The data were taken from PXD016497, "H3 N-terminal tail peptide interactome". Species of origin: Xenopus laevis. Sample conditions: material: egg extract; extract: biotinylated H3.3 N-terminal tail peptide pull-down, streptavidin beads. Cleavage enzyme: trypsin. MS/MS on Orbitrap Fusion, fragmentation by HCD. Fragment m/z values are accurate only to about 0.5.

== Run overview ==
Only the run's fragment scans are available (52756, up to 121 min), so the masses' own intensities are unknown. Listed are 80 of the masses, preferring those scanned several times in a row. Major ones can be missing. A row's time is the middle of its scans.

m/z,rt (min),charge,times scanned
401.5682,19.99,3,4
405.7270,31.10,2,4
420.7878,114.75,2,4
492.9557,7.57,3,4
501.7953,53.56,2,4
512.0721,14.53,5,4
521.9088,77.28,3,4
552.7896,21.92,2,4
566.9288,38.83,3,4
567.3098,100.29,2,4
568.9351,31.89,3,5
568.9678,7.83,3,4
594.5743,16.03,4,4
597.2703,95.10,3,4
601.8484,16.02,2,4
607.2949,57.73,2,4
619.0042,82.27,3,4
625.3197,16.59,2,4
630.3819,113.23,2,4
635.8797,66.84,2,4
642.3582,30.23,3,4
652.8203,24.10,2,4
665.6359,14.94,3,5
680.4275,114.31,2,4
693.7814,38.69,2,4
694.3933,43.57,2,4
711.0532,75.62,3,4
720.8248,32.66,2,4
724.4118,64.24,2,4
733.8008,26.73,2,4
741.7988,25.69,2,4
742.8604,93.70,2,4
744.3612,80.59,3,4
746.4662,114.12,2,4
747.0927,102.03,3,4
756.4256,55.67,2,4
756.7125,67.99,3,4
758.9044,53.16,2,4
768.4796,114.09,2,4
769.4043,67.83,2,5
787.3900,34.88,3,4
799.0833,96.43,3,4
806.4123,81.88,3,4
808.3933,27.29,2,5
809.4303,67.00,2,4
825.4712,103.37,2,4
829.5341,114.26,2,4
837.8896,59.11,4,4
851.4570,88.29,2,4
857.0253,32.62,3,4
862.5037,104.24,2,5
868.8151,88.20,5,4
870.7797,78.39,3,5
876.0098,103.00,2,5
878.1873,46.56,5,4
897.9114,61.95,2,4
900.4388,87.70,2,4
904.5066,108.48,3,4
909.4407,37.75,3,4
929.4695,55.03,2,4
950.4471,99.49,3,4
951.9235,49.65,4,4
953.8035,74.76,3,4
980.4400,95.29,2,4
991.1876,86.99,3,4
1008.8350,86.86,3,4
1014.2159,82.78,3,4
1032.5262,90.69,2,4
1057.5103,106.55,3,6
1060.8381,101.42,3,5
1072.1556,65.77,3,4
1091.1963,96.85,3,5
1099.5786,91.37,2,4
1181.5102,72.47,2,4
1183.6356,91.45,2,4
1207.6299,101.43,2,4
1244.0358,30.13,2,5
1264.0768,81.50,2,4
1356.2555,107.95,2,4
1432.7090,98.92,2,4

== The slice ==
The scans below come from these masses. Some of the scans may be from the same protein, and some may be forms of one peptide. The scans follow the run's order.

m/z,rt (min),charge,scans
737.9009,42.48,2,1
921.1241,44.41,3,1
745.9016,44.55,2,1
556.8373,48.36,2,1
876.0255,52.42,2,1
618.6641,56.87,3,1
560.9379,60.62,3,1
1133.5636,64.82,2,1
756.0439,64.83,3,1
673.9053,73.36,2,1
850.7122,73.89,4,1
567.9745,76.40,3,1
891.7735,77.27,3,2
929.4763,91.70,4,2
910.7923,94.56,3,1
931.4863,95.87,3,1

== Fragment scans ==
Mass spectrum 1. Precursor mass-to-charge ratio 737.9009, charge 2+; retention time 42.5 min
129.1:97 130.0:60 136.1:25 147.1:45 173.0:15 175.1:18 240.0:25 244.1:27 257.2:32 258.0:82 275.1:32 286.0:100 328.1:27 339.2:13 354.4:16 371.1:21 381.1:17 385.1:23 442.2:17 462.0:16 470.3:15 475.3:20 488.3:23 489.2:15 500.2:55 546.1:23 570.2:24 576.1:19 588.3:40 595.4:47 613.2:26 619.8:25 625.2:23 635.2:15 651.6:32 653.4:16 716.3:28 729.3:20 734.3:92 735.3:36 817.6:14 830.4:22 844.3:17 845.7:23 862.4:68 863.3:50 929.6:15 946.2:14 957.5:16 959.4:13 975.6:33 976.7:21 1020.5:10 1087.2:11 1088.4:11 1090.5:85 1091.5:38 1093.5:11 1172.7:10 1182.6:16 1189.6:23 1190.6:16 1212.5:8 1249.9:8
Candidates:
- GDIVDIKGMGTIQK - very high, 99%
From: Large ribosomal subunit protein eL21 (rpl21.L, Q7SZB3)
Peaks accounted for:
129.1  y1-H2O
147.1  y1
173.0  b2
257.2  y2-H2O
258.0  a3
275.1  y2
286.0  b3
371.1  y3-NH3 or b7++
385.1  b4
488.3  y9++
489.2  y4
500.2  b5
546.1  y5
595.4  y11++
613.2  b6
716.3  y7-H2O
734.3  y7
735.3  y7 iso1
862.4  y8
957.5  y9-H2O
975.6  y9
976.7  y9 iso1
1090.5  y10
1091.5  y10 iso1
1182.6  b12-H2O
1189.6  y11
1190.6  y11 iso1

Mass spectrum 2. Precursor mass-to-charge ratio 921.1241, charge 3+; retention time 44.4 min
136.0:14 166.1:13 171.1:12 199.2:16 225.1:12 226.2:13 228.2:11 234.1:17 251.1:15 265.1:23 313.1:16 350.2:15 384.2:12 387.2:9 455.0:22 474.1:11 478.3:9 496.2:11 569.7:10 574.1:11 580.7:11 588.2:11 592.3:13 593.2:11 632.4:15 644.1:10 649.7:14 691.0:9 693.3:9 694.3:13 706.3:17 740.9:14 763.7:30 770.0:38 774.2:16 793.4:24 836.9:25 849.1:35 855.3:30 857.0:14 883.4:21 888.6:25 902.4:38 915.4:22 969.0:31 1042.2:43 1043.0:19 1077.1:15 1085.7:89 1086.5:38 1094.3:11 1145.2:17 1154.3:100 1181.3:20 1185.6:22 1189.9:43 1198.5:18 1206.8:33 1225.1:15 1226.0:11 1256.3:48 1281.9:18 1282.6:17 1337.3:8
Candidates:
- VVNAAHSFYNGTTTLPISDEDRTPR - very high, 99%
From: GMP synthase [glutamine-hydrolyzing] (gmps.L, A0A1L8GAB6)
Peaks accounted for:
136.0  immonium Y
171.1  a2
199.2  b2
265.1  y4++
313.1  b3
384.2  b4
387.2  y6++
592.3  b6
644.1  y5
770.0  y20+++
855.3  y23+++
915.4  precursor-H2O+++
1042.2  y18++
1085.7  y19++
1145.2  y20-H2O++
1154.3  y20++
1185.6  y10
1189.9  y21++
1225.1  y22++

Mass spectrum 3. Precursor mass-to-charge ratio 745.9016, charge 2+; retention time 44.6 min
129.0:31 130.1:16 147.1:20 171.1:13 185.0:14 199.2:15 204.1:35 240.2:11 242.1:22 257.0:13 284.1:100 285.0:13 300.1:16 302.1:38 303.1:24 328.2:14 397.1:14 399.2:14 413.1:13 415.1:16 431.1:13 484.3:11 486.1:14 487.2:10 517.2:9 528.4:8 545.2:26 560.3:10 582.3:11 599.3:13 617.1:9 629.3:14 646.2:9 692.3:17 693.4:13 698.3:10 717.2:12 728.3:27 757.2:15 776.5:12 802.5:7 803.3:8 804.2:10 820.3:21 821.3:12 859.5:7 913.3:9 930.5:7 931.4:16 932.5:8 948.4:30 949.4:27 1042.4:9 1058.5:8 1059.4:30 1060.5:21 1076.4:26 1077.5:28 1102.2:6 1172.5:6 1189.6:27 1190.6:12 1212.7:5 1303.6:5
Candidates:
- STLLQQQFNQVGK - very high, 99%
From: Talin-1 (XELAEV_18004235mg, A0A974GZT7)
Peaks accounted for:
129.0  y1-H2O
147.1  y1
204.1  y2
284.1  b3-H2O
302.1  b3
303.1  y3
397.1  b4-H2O
413.1  y4-H2O
415.1  b4
431.1  y4
545.2  y5
692.3  y6
802.5  y7-H2O
803.3  y7-NH3
820.3  y7
821.3  y7 iso1
930.5  y8-H2O
931.4  y8-NH3
932.5  y8-NH3 iso1
948.4  y8
1042.4  b9-H2O
1058.5  y9-H2O
1059.4  y9-NH3
1076.4  y9
1172.5  y10-NH3
1189.6  y10
1190.6  y10 iso1

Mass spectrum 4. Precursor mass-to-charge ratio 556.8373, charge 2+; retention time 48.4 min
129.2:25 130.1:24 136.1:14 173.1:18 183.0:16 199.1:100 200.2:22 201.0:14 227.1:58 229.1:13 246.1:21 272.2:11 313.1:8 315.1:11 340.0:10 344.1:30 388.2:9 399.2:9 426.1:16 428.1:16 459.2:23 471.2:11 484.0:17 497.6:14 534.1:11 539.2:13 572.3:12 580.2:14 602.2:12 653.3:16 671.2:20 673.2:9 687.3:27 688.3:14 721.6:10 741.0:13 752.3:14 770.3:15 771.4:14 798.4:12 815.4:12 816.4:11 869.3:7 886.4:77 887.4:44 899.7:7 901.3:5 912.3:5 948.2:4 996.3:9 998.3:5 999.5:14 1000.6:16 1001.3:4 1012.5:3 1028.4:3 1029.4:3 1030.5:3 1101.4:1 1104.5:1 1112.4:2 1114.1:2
Candidates:
- ILAQDIAQLK - very high, 99%
From: Chromosome-associated kinesin KIF4 (kif4, Q91784)
Peaks accounted for:
199.1  a2
227.1  b2
344.1  y6++
388.2  y3
426.1  b4
459.2  y4
572.3  y5
687.3  y6
688.3  y6 iso1
798.4  y7-NH3
815.4  y7
869.3  y8-NH3
886.4  y8
887.4  y8 iso1
999.5  y9

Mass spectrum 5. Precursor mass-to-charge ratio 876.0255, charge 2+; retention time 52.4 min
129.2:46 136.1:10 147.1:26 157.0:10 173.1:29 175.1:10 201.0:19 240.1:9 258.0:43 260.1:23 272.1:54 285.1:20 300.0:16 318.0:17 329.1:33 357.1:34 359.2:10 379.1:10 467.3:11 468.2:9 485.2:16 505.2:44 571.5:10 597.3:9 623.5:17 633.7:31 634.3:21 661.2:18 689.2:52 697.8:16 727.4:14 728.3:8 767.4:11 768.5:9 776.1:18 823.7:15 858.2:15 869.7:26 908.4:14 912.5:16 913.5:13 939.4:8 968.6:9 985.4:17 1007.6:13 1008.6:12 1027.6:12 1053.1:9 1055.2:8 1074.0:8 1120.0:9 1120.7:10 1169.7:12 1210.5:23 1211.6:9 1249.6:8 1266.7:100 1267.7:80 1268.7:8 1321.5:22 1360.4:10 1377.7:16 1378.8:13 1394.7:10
Candidates:
- TVGVQPAADGKGVIVVLK - very high, 99%
From: Large ribosomal subunit protein eL28 (rpl28.S, Q66KV6)
Peaks accounted for:
129.2  y1-H2O
147.1  y1
173.1  a2
201.0  b2
240.1  b3-H2O
258.0  b3
260.1  y2
329.1  a4
357.1  b4
359.2  y3
485.2  b5
505.2  y10-H2O++
571.5  y5
633.7  y13++
697.8  y14++
727.4  y7
728.3  y7 iso1
776.1  y16++
912.5  y9
1027.6  y10
1169.7  y12
1249.6  y13-NH3
1266.7  y13
1267.7  y13 iso1
1377.7  y14-NH3
1378.8  y14-NH3 iso1
1394.7  y14

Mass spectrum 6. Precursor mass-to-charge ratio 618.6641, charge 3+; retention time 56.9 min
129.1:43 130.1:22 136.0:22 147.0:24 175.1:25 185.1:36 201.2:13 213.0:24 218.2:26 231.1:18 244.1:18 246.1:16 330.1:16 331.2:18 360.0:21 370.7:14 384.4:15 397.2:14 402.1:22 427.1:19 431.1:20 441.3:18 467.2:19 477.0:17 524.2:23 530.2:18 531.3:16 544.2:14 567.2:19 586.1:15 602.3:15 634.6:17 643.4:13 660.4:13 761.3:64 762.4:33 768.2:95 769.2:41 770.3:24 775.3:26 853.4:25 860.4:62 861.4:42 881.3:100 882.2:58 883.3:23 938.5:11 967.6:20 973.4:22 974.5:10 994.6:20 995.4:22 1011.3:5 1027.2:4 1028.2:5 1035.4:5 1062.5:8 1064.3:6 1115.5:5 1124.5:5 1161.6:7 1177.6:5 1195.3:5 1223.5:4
Candidates:
- NSGHAGPFIIVTEEAIAK - very high, 99%
From: Alanine--tRNA ligase (LOC100158432, B1WBD3)
Peaks accounted for:
129.1  y1-H2O
147.0  y1
218.2  y2
331.2  y3
402.1  y4
441.3  b9++
467.2  b5
524.2  b6
544.2  y10++
660.4  y6
761.3  y7
768.2  b8
769.2  b8 iso1
860.4  y8
861.4  y8 iso1
881.3  b9
882.2  b9 iso1
973.4  y9
974.5  y9 iso1
1177.6  b12-NH3

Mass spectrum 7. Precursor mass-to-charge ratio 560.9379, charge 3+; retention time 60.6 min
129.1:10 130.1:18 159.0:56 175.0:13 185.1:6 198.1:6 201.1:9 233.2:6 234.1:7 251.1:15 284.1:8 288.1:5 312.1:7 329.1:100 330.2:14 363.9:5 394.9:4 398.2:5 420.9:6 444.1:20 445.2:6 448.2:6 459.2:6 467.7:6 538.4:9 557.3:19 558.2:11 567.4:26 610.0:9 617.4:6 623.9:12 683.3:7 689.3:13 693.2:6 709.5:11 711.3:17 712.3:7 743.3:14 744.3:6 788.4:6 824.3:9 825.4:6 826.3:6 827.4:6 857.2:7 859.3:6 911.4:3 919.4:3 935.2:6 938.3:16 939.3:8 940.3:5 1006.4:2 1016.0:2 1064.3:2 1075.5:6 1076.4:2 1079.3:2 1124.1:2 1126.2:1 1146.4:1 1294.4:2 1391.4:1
Candidates:
- LHTDDELNWLDPGR - very high, 99%
From: Talin-1 (XELAEV_18004235mg, A0A974GZT7)
Peaks accounted for:
159.0  immonium W
175.0  y1
251.1  b2
312.1  y3-NH3
329.1  y3
444.1  y4
445.2  y4 iso1
557.3  y5
683.3  a6
693.2  b6-H2O
711.3  b6
712.3  b6 iso1
743.3  y6
744.3  y6 iso1
824.3  b7
857.2  y7
938.3  b8
939.3  b8 iso1

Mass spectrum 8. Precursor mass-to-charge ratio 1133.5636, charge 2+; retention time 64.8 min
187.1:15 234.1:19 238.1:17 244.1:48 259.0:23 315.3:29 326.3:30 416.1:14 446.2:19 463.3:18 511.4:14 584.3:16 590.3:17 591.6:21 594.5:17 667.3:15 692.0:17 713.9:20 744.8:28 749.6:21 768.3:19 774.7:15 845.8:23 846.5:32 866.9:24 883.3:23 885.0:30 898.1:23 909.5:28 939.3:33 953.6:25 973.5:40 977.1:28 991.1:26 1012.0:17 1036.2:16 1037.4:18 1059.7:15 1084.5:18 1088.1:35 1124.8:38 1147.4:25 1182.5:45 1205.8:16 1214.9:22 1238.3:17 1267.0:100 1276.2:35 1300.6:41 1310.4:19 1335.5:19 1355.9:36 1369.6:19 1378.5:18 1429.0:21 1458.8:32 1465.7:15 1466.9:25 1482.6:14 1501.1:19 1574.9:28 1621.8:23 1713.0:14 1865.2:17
Candidates:
- VSQMAQYFEPLTHASIGTASK - high, 90%
From: Talin-1 (XELAEV_18004235mg, A0A974GZT7)
Peaks accounted for:
187.1  b2
234.1  y2
315.3  b3
446.2  b4
463.3  y5
1084.5  b9
1124.8  precursor-H2O++
1182.5  y12
1378.5  b12-NH3
1458.8  y14
1621.8  y15

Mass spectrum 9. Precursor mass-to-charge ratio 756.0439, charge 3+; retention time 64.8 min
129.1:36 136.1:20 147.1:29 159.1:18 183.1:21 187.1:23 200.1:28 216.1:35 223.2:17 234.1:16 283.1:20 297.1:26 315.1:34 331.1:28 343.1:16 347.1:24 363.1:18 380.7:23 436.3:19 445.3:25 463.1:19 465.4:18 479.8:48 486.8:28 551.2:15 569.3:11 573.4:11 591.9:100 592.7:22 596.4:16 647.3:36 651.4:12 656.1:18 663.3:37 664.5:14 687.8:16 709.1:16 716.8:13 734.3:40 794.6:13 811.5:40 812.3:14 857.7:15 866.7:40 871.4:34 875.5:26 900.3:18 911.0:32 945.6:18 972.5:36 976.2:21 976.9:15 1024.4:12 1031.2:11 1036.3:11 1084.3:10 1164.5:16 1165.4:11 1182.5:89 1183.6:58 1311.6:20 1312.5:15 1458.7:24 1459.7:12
Same neutral mass as scan 8, in a different charge state and at about the same time. Recurring here: that scan's b2, b3, y2, y5, y12 and y14.
Candidates:
- VSQMAQYFEPLTHASIGTASK - very high, 99%
From: Talin-1 (XELAEV_18004235mg, A0A974GZT7)
Peaks accounted for:
129.1  y1-H2O
136.1  immonium Y
147.1  y1
159.1  a2
187.1  b2
234.1  y2
297.1  b3-H2O
315.1  b3
436.3  y9++
445.3  y5-H2O
463.1  y5
486.8  y10++
591.9  y12++
651.4  y18+++
663.3  y7
734.3  y8
811.5  y15++
871.4  y9
875.5  y16++
911.0  y17++
972.5  y10
976.9  y18++
1084.3  b9 or y20++
1164.5  y12-H2O or b10-NH3
1182.5  y12
1183.6  y12 iso1
1311.6  y13
1312.5  y13 iso1
1458.7  y14
1459.7  y14 iso1

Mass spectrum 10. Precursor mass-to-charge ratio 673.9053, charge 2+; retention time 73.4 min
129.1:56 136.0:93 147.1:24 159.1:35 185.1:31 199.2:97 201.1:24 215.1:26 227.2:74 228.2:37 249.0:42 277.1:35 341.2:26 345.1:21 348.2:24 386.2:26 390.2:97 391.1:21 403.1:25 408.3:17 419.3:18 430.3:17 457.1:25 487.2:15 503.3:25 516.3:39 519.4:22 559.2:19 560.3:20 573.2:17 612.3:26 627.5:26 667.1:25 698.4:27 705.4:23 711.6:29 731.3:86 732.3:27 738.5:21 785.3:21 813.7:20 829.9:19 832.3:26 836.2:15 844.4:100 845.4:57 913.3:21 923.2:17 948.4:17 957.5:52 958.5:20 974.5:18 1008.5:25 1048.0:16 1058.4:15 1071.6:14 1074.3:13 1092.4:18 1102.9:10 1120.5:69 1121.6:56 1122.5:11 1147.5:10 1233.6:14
Candidates:
- ILYLLSQLQQK - very high, 99%
From: Chromosome-associated kinesin KIF4 (kif4, Q91784)
Peaks accounted for:
129.1  y1-H2O
136.0  immonium Y
147.1  y1
199.2  a2
227.2  b2
386.2  y3-NH3
390.2  b3
391.1  b3 iso1
403.1  y3
503.3  b4
516.3  y4
731.3  y6
732.3  y6 iso1
844.4  y7
845.4  y7 iso1
957.5  y8
958.5  y8 iso1
1120.5  y9
1121.6  y9 iso1
1233.6  y10

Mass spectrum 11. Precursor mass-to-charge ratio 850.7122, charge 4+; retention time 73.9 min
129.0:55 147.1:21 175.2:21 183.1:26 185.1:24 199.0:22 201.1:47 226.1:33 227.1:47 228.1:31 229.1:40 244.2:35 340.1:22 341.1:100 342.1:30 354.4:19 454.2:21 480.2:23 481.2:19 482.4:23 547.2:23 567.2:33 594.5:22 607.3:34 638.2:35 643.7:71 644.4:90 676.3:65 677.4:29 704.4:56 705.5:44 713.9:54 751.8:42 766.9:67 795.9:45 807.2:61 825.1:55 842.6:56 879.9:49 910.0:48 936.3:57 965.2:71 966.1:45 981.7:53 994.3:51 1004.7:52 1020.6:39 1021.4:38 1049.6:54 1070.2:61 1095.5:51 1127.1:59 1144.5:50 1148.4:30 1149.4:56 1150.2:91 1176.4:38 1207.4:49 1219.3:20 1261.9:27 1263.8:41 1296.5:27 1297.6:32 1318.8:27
Candidates:
- RVLEITKQLIEEHPNQPLLVLEMENGASAK - high, 90%
From: Alanine--tRNA ligase (LOC100158432, B1WBD3)
Peaks accounted for:
129.0  a1 or y1-H2O
147.1  y1
185.1  b3++
341.1  a3
480.2  b4-H2O
547.2  y6
676.3  y7
677.4  y7 iso1
713.9  b18+++
807.2  y8
936.3  y9
965.2  b16++
1049.6  y10
1070.2  b18++
1127.1  b19++
1148.4  y11
1176.4  b20++
1297.6  b22++

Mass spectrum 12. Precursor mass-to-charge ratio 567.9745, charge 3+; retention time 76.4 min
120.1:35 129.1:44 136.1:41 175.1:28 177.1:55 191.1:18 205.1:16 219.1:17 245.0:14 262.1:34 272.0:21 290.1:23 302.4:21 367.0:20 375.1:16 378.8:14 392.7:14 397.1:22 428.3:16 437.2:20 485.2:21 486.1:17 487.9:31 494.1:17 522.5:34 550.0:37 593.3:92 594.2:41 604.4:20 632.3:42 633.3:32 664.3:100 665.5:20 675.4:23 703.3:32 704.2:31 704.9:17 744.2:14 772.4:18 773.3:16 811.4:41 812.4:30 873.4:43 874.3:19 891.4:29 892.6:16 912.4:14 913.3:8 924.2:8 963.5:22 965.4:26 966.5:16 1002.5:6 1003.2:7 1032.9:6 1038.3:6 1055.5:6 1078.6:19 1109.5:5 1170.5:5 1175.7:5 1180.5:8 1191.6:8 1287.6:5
Candidates:
- GRTVAFASTFAAFLSR - very high, 99%
From: transketolase (tktl2.L, Q9I8J7)
Peaks accounted for:
120.1  immonium F
175.1  y1
245.0  y2-NH3
262.1  y2
375.1  y3
437.2  b9-H2O++
485.2  b5
593.3  y5
594.2  y5 iso1
632.3  b6
664.3  y6 or b13++
675.4  a7
703.3  b7
772.4  b8-H2O
811.4  y7
873.4  b9-H2O
874.3  b9-H2O iso1
891.4  b9
892.6  b9 iso1
912.4  y8
913.3  y8 iso1
1109.5  b11
1180.5  b12

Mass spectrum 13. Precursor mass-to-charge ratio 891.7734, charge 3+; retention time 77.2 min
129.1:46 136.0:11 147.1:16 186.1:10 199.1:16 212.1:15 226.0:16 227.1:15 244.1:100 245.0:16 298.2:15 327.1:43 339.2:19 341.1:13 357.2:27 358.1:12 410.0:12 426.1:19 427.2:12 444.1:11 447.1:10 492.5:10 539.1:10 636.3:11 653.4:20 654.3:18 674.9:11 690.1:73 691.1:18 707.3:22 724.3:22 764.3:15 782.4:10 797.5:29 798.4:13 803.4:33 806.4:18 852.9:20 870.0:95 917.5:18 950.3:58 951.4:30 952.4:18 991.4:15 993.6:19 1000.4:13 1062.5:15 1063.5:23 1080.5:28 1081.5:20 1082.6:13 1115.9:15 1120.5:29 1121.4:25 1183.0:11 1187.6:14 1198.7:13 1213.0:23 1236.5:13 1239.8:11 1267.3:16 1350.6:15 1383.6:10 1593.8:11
Candidates:
- EKVPEAQIGQPNDFGLFLSDEDPK - very high, 99%
From: Talin-1 (XELAEV_18004235mg, A0A974GZT7)
Peaks accounted for:
129.1  y1-H2O
147.1  y1
226.0  y2-H2O
244.1  y2
339.2  b3-H2O
341.1  y3-H2O
357.2  b3
636.3  b6-H2O
690.1  y6
691.1  y6 iso1
764.3  b7-H2O
782.4  b7
797.5  y14++
803.4  y7
950.3  y8
951.4  y8 iso1
1062.5  b10-H2O
1063.5  y9
1080.5  b10
1081.5  b10 iso1
1120.5  y10
1121.4  y10 iso1

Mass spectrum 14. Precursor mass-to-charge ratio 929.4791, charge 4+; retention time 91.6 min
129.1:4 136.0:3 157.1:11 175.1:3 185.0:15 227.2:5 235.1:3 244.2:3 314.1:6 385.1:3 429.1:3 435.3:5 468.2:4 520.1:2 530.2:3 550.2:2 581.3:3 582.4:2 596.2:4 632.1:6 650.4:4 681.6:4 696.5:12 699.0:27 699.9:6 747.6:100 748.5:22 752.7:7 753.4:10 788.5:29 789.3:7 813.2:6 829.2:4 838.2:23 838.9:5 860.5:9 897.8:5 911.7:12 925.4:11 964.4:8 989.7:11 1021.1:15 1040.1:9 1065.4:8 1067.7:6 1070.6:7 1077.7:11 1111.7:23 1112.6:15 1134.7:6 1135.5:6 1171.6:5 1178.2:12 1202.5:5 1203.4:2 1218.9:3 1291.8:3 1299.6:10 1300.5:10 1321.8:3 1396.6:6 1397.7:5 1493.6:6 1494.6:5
Candidates:
- ALEATIEHIRQELAVFSSPEPPPHTSTPEDFIR - very high, 99%
From: Talin-1 (XELAEV_18004235mg, A0A974GZT7)
Peaks accounted for:
157.1  a2 or y1-H2O
175.1  y1
185.0  b2
314.1  b3
385.1  b4
435.3  y3
468.2  b5-H2O
550.2  y4
581.3  b6-H2O
650.4  y11++
696.5  b12++
699.0  y12++
747.6  y13++
788.5  b14++
838.2  b15++
860.5  y15++
911.7  b16++
964.4  y8
989.7  b18-H2O++
1021.1  y18++
1065.4  y9
1070.6  y19++
1111.7  b20++
1202.5  y10
1203.4  y10 iso1
1299.6  y11
1300.5  y11 iso1
1396.6  y12
1397.7  y12 iso1
1493.6  y13
1494.6  y13 iso1

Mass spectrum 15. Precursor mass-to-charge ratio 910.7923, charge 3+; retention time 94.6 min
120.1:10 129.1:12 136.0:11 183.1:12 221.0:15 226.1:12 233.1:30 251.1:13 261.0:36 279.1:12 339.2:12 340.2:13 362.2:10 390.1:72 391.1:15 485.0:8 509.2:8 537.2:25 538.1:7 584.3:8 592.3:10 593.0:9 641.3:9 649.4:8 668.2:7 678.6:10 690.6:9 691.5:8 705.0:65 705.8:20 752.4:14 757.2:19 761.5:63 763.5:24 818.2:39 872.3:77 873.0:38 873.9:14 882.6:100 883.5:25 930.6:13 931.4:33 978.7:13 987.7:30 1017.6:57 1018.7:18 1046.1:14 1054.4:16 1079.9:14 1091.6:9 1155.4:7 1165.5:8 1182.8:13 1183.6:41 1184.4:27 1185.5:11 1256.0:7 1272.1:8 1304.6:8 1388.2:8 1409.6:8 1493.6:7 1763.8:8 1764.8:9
Candidates:
- EAHFVRTGGVEPQLLEPIPYEFMA - very high, 99%
From: Large ribosomal subunit protein eL21 (rpl21.L, Q7SZB3)
Peaks accounted for:
120.1  immonium F
136.0  immonium Y
183.1  b2-H2O
221.0  y2
485.0  b4
584.3  b5
592.3  b11++
641.3  b12++
705.0  b13++
752.4  b14-H2O++
757.2  y6
761.5  b14++
818.2  b15++
882.6  b16++
931.4  b17++
978.7  b18-H2O++
987.7  b18++
1054.4  b10
1155.4  a11
1165.5  b11-H2O
1183.6  b11
1184.4  b11 iso1
1256.0  b22++
1304.6  y11-H2O
1763.8  b16
1764.8  b16 iso1

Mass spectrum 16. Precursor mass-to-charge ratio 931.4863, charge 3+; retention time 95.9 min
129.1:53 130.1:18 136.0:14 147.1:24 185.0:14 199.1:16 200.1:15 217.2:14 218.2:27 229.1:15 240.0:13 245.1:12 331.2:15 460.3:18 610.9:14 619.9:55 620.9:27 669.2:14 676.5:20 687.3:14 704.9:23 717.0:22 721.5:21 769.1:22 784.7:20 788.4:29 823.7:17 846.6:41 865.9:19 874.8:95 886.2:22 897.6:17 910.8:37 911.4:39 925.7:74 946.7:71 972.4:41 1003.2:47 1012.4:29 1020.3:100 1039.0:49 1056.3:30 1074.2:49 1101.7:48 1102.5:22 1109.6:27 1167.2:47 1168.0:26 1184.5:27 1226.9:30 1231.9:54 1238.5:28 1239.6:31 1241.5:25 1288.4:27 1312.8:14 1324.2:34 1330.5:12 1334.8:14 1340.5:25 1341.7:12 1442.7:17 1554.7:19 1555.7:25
Candidates:
- (pyro)-QSSSDRVTVIGAGVTLHEALAAADELAK - very high, 99%
From: transketolase (tktl2.L, Q9I8J7)
Peaks accounted for:
129.1  y1-H2O
147.1  y1
199.1  b2
218.2  y2
331.2  y3
460.3  y4
619.9  y12++
669.2  b20+++
676.5  y13++
721.5  b15++
769.1  b16-H2O++ or y23+++
788.4  y8
846.6  b17++
911.4  b18++
946.7  b19++
972.4  y10
1003.2  b20++
1039.0  b21++
1056.3  b10
1074.2  b22++
1101.7  y11
1102.5  y11 iso1
1109.6  b23++
1167.2  b24++
1184.5  b12
1231.9  b25++
1238.5  y12
1241.5  b13
1288.4  b26++
1340.5  b14
1341.7  b14 iso1
1554.7  b16

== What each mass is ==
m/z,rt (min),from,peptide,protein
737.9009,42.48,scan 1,GDIVDIKGMGTIQK,rpl21.L
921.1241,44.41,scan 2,VVNAAHSFYNGTTTLPISDEDRTPR,gmps.L
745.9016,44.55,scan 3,STLLQQQFNQVGK,Talin-1 (A0A974GZT7)
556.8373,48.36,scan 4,ILAQDIAQLK,kif4
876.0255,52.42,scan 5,TVGVQPAADGKGVIVVLK,rpl28.S
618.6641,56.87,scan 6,NSGHAGPFIIVTEEAIAK,Alanine--tRNA ligase (B1WBD3)
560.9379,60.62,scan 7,LHTDDELNWLDPGR,Talin-1 (A0A974GZT7)
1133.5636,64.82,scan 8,VSQMAQYFEPLTHASIGTASK,Talin-1 (A0A974GZT7)
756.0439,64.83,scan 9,VSQMAQYFEPLTHASIGTASK,Talin-1 (A0A974GZT7)
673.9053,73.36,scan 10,ILYLLSQLQQK,kif4
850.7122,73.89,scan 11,RVLEITKQLIEEHPNQPLLVLEMENGASAK,Alanine--tRNA ligase (B1WBD3)
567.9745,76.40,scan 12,GRTVAFASTFAAFLSR,tktl2.L
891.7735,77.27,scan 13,EKVPEAQIGQPNDFGLFLSDEDPK,Talin-1 (A0A974GZT7)
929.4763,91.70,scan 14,ALEATIEHIRQELAVFSSPEPPPHTSTPEDFIR,Talin-1 (A0A974GZT7)
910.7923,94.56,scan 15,EAHFVRTGGVEPQLLEPIPYEFMA,rpl21.L
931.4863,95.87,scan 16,(pyro)-QSSSDRVTVIGAGVTLHEALAAADELAK,tktl2.L

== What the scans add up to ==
- Scans 1 and 15: 2 peptides of Large ribosomal subunit protein eL21 (rpl21.L, Q7SZB3). These scans cover residues 37-50 and 137-160 of its 160 residues.
- Scans 3, 7, 8, 9, 13 and 14: 5 peptides of Talin-1 (XELAEV_18004235mg, A0A974GZT7). These scans cover residues 106-129, 237-250, 501-513, 1802-1822 and 2216-2248 of its 2612 residues.
- Scans 4 and 10: 2 peptides of Chromosome-associated kinesin KIF4 (kif4, Q91784). These scans cover residues 776-785 and 933-943 of its 1226 residues.
- Scans 6 and 11: 2 peptides of Alanine--tRNA ligase (LOC100158432, B1WBD3). These scans cover residues 730-747 and 840-869 of its 968 residues.
- Scans 12 and 16: 2 peptides of transketolase (tktl2.L, Q9I8J7). These scans cover residues 383-398 and 500-527 of its 625 residues.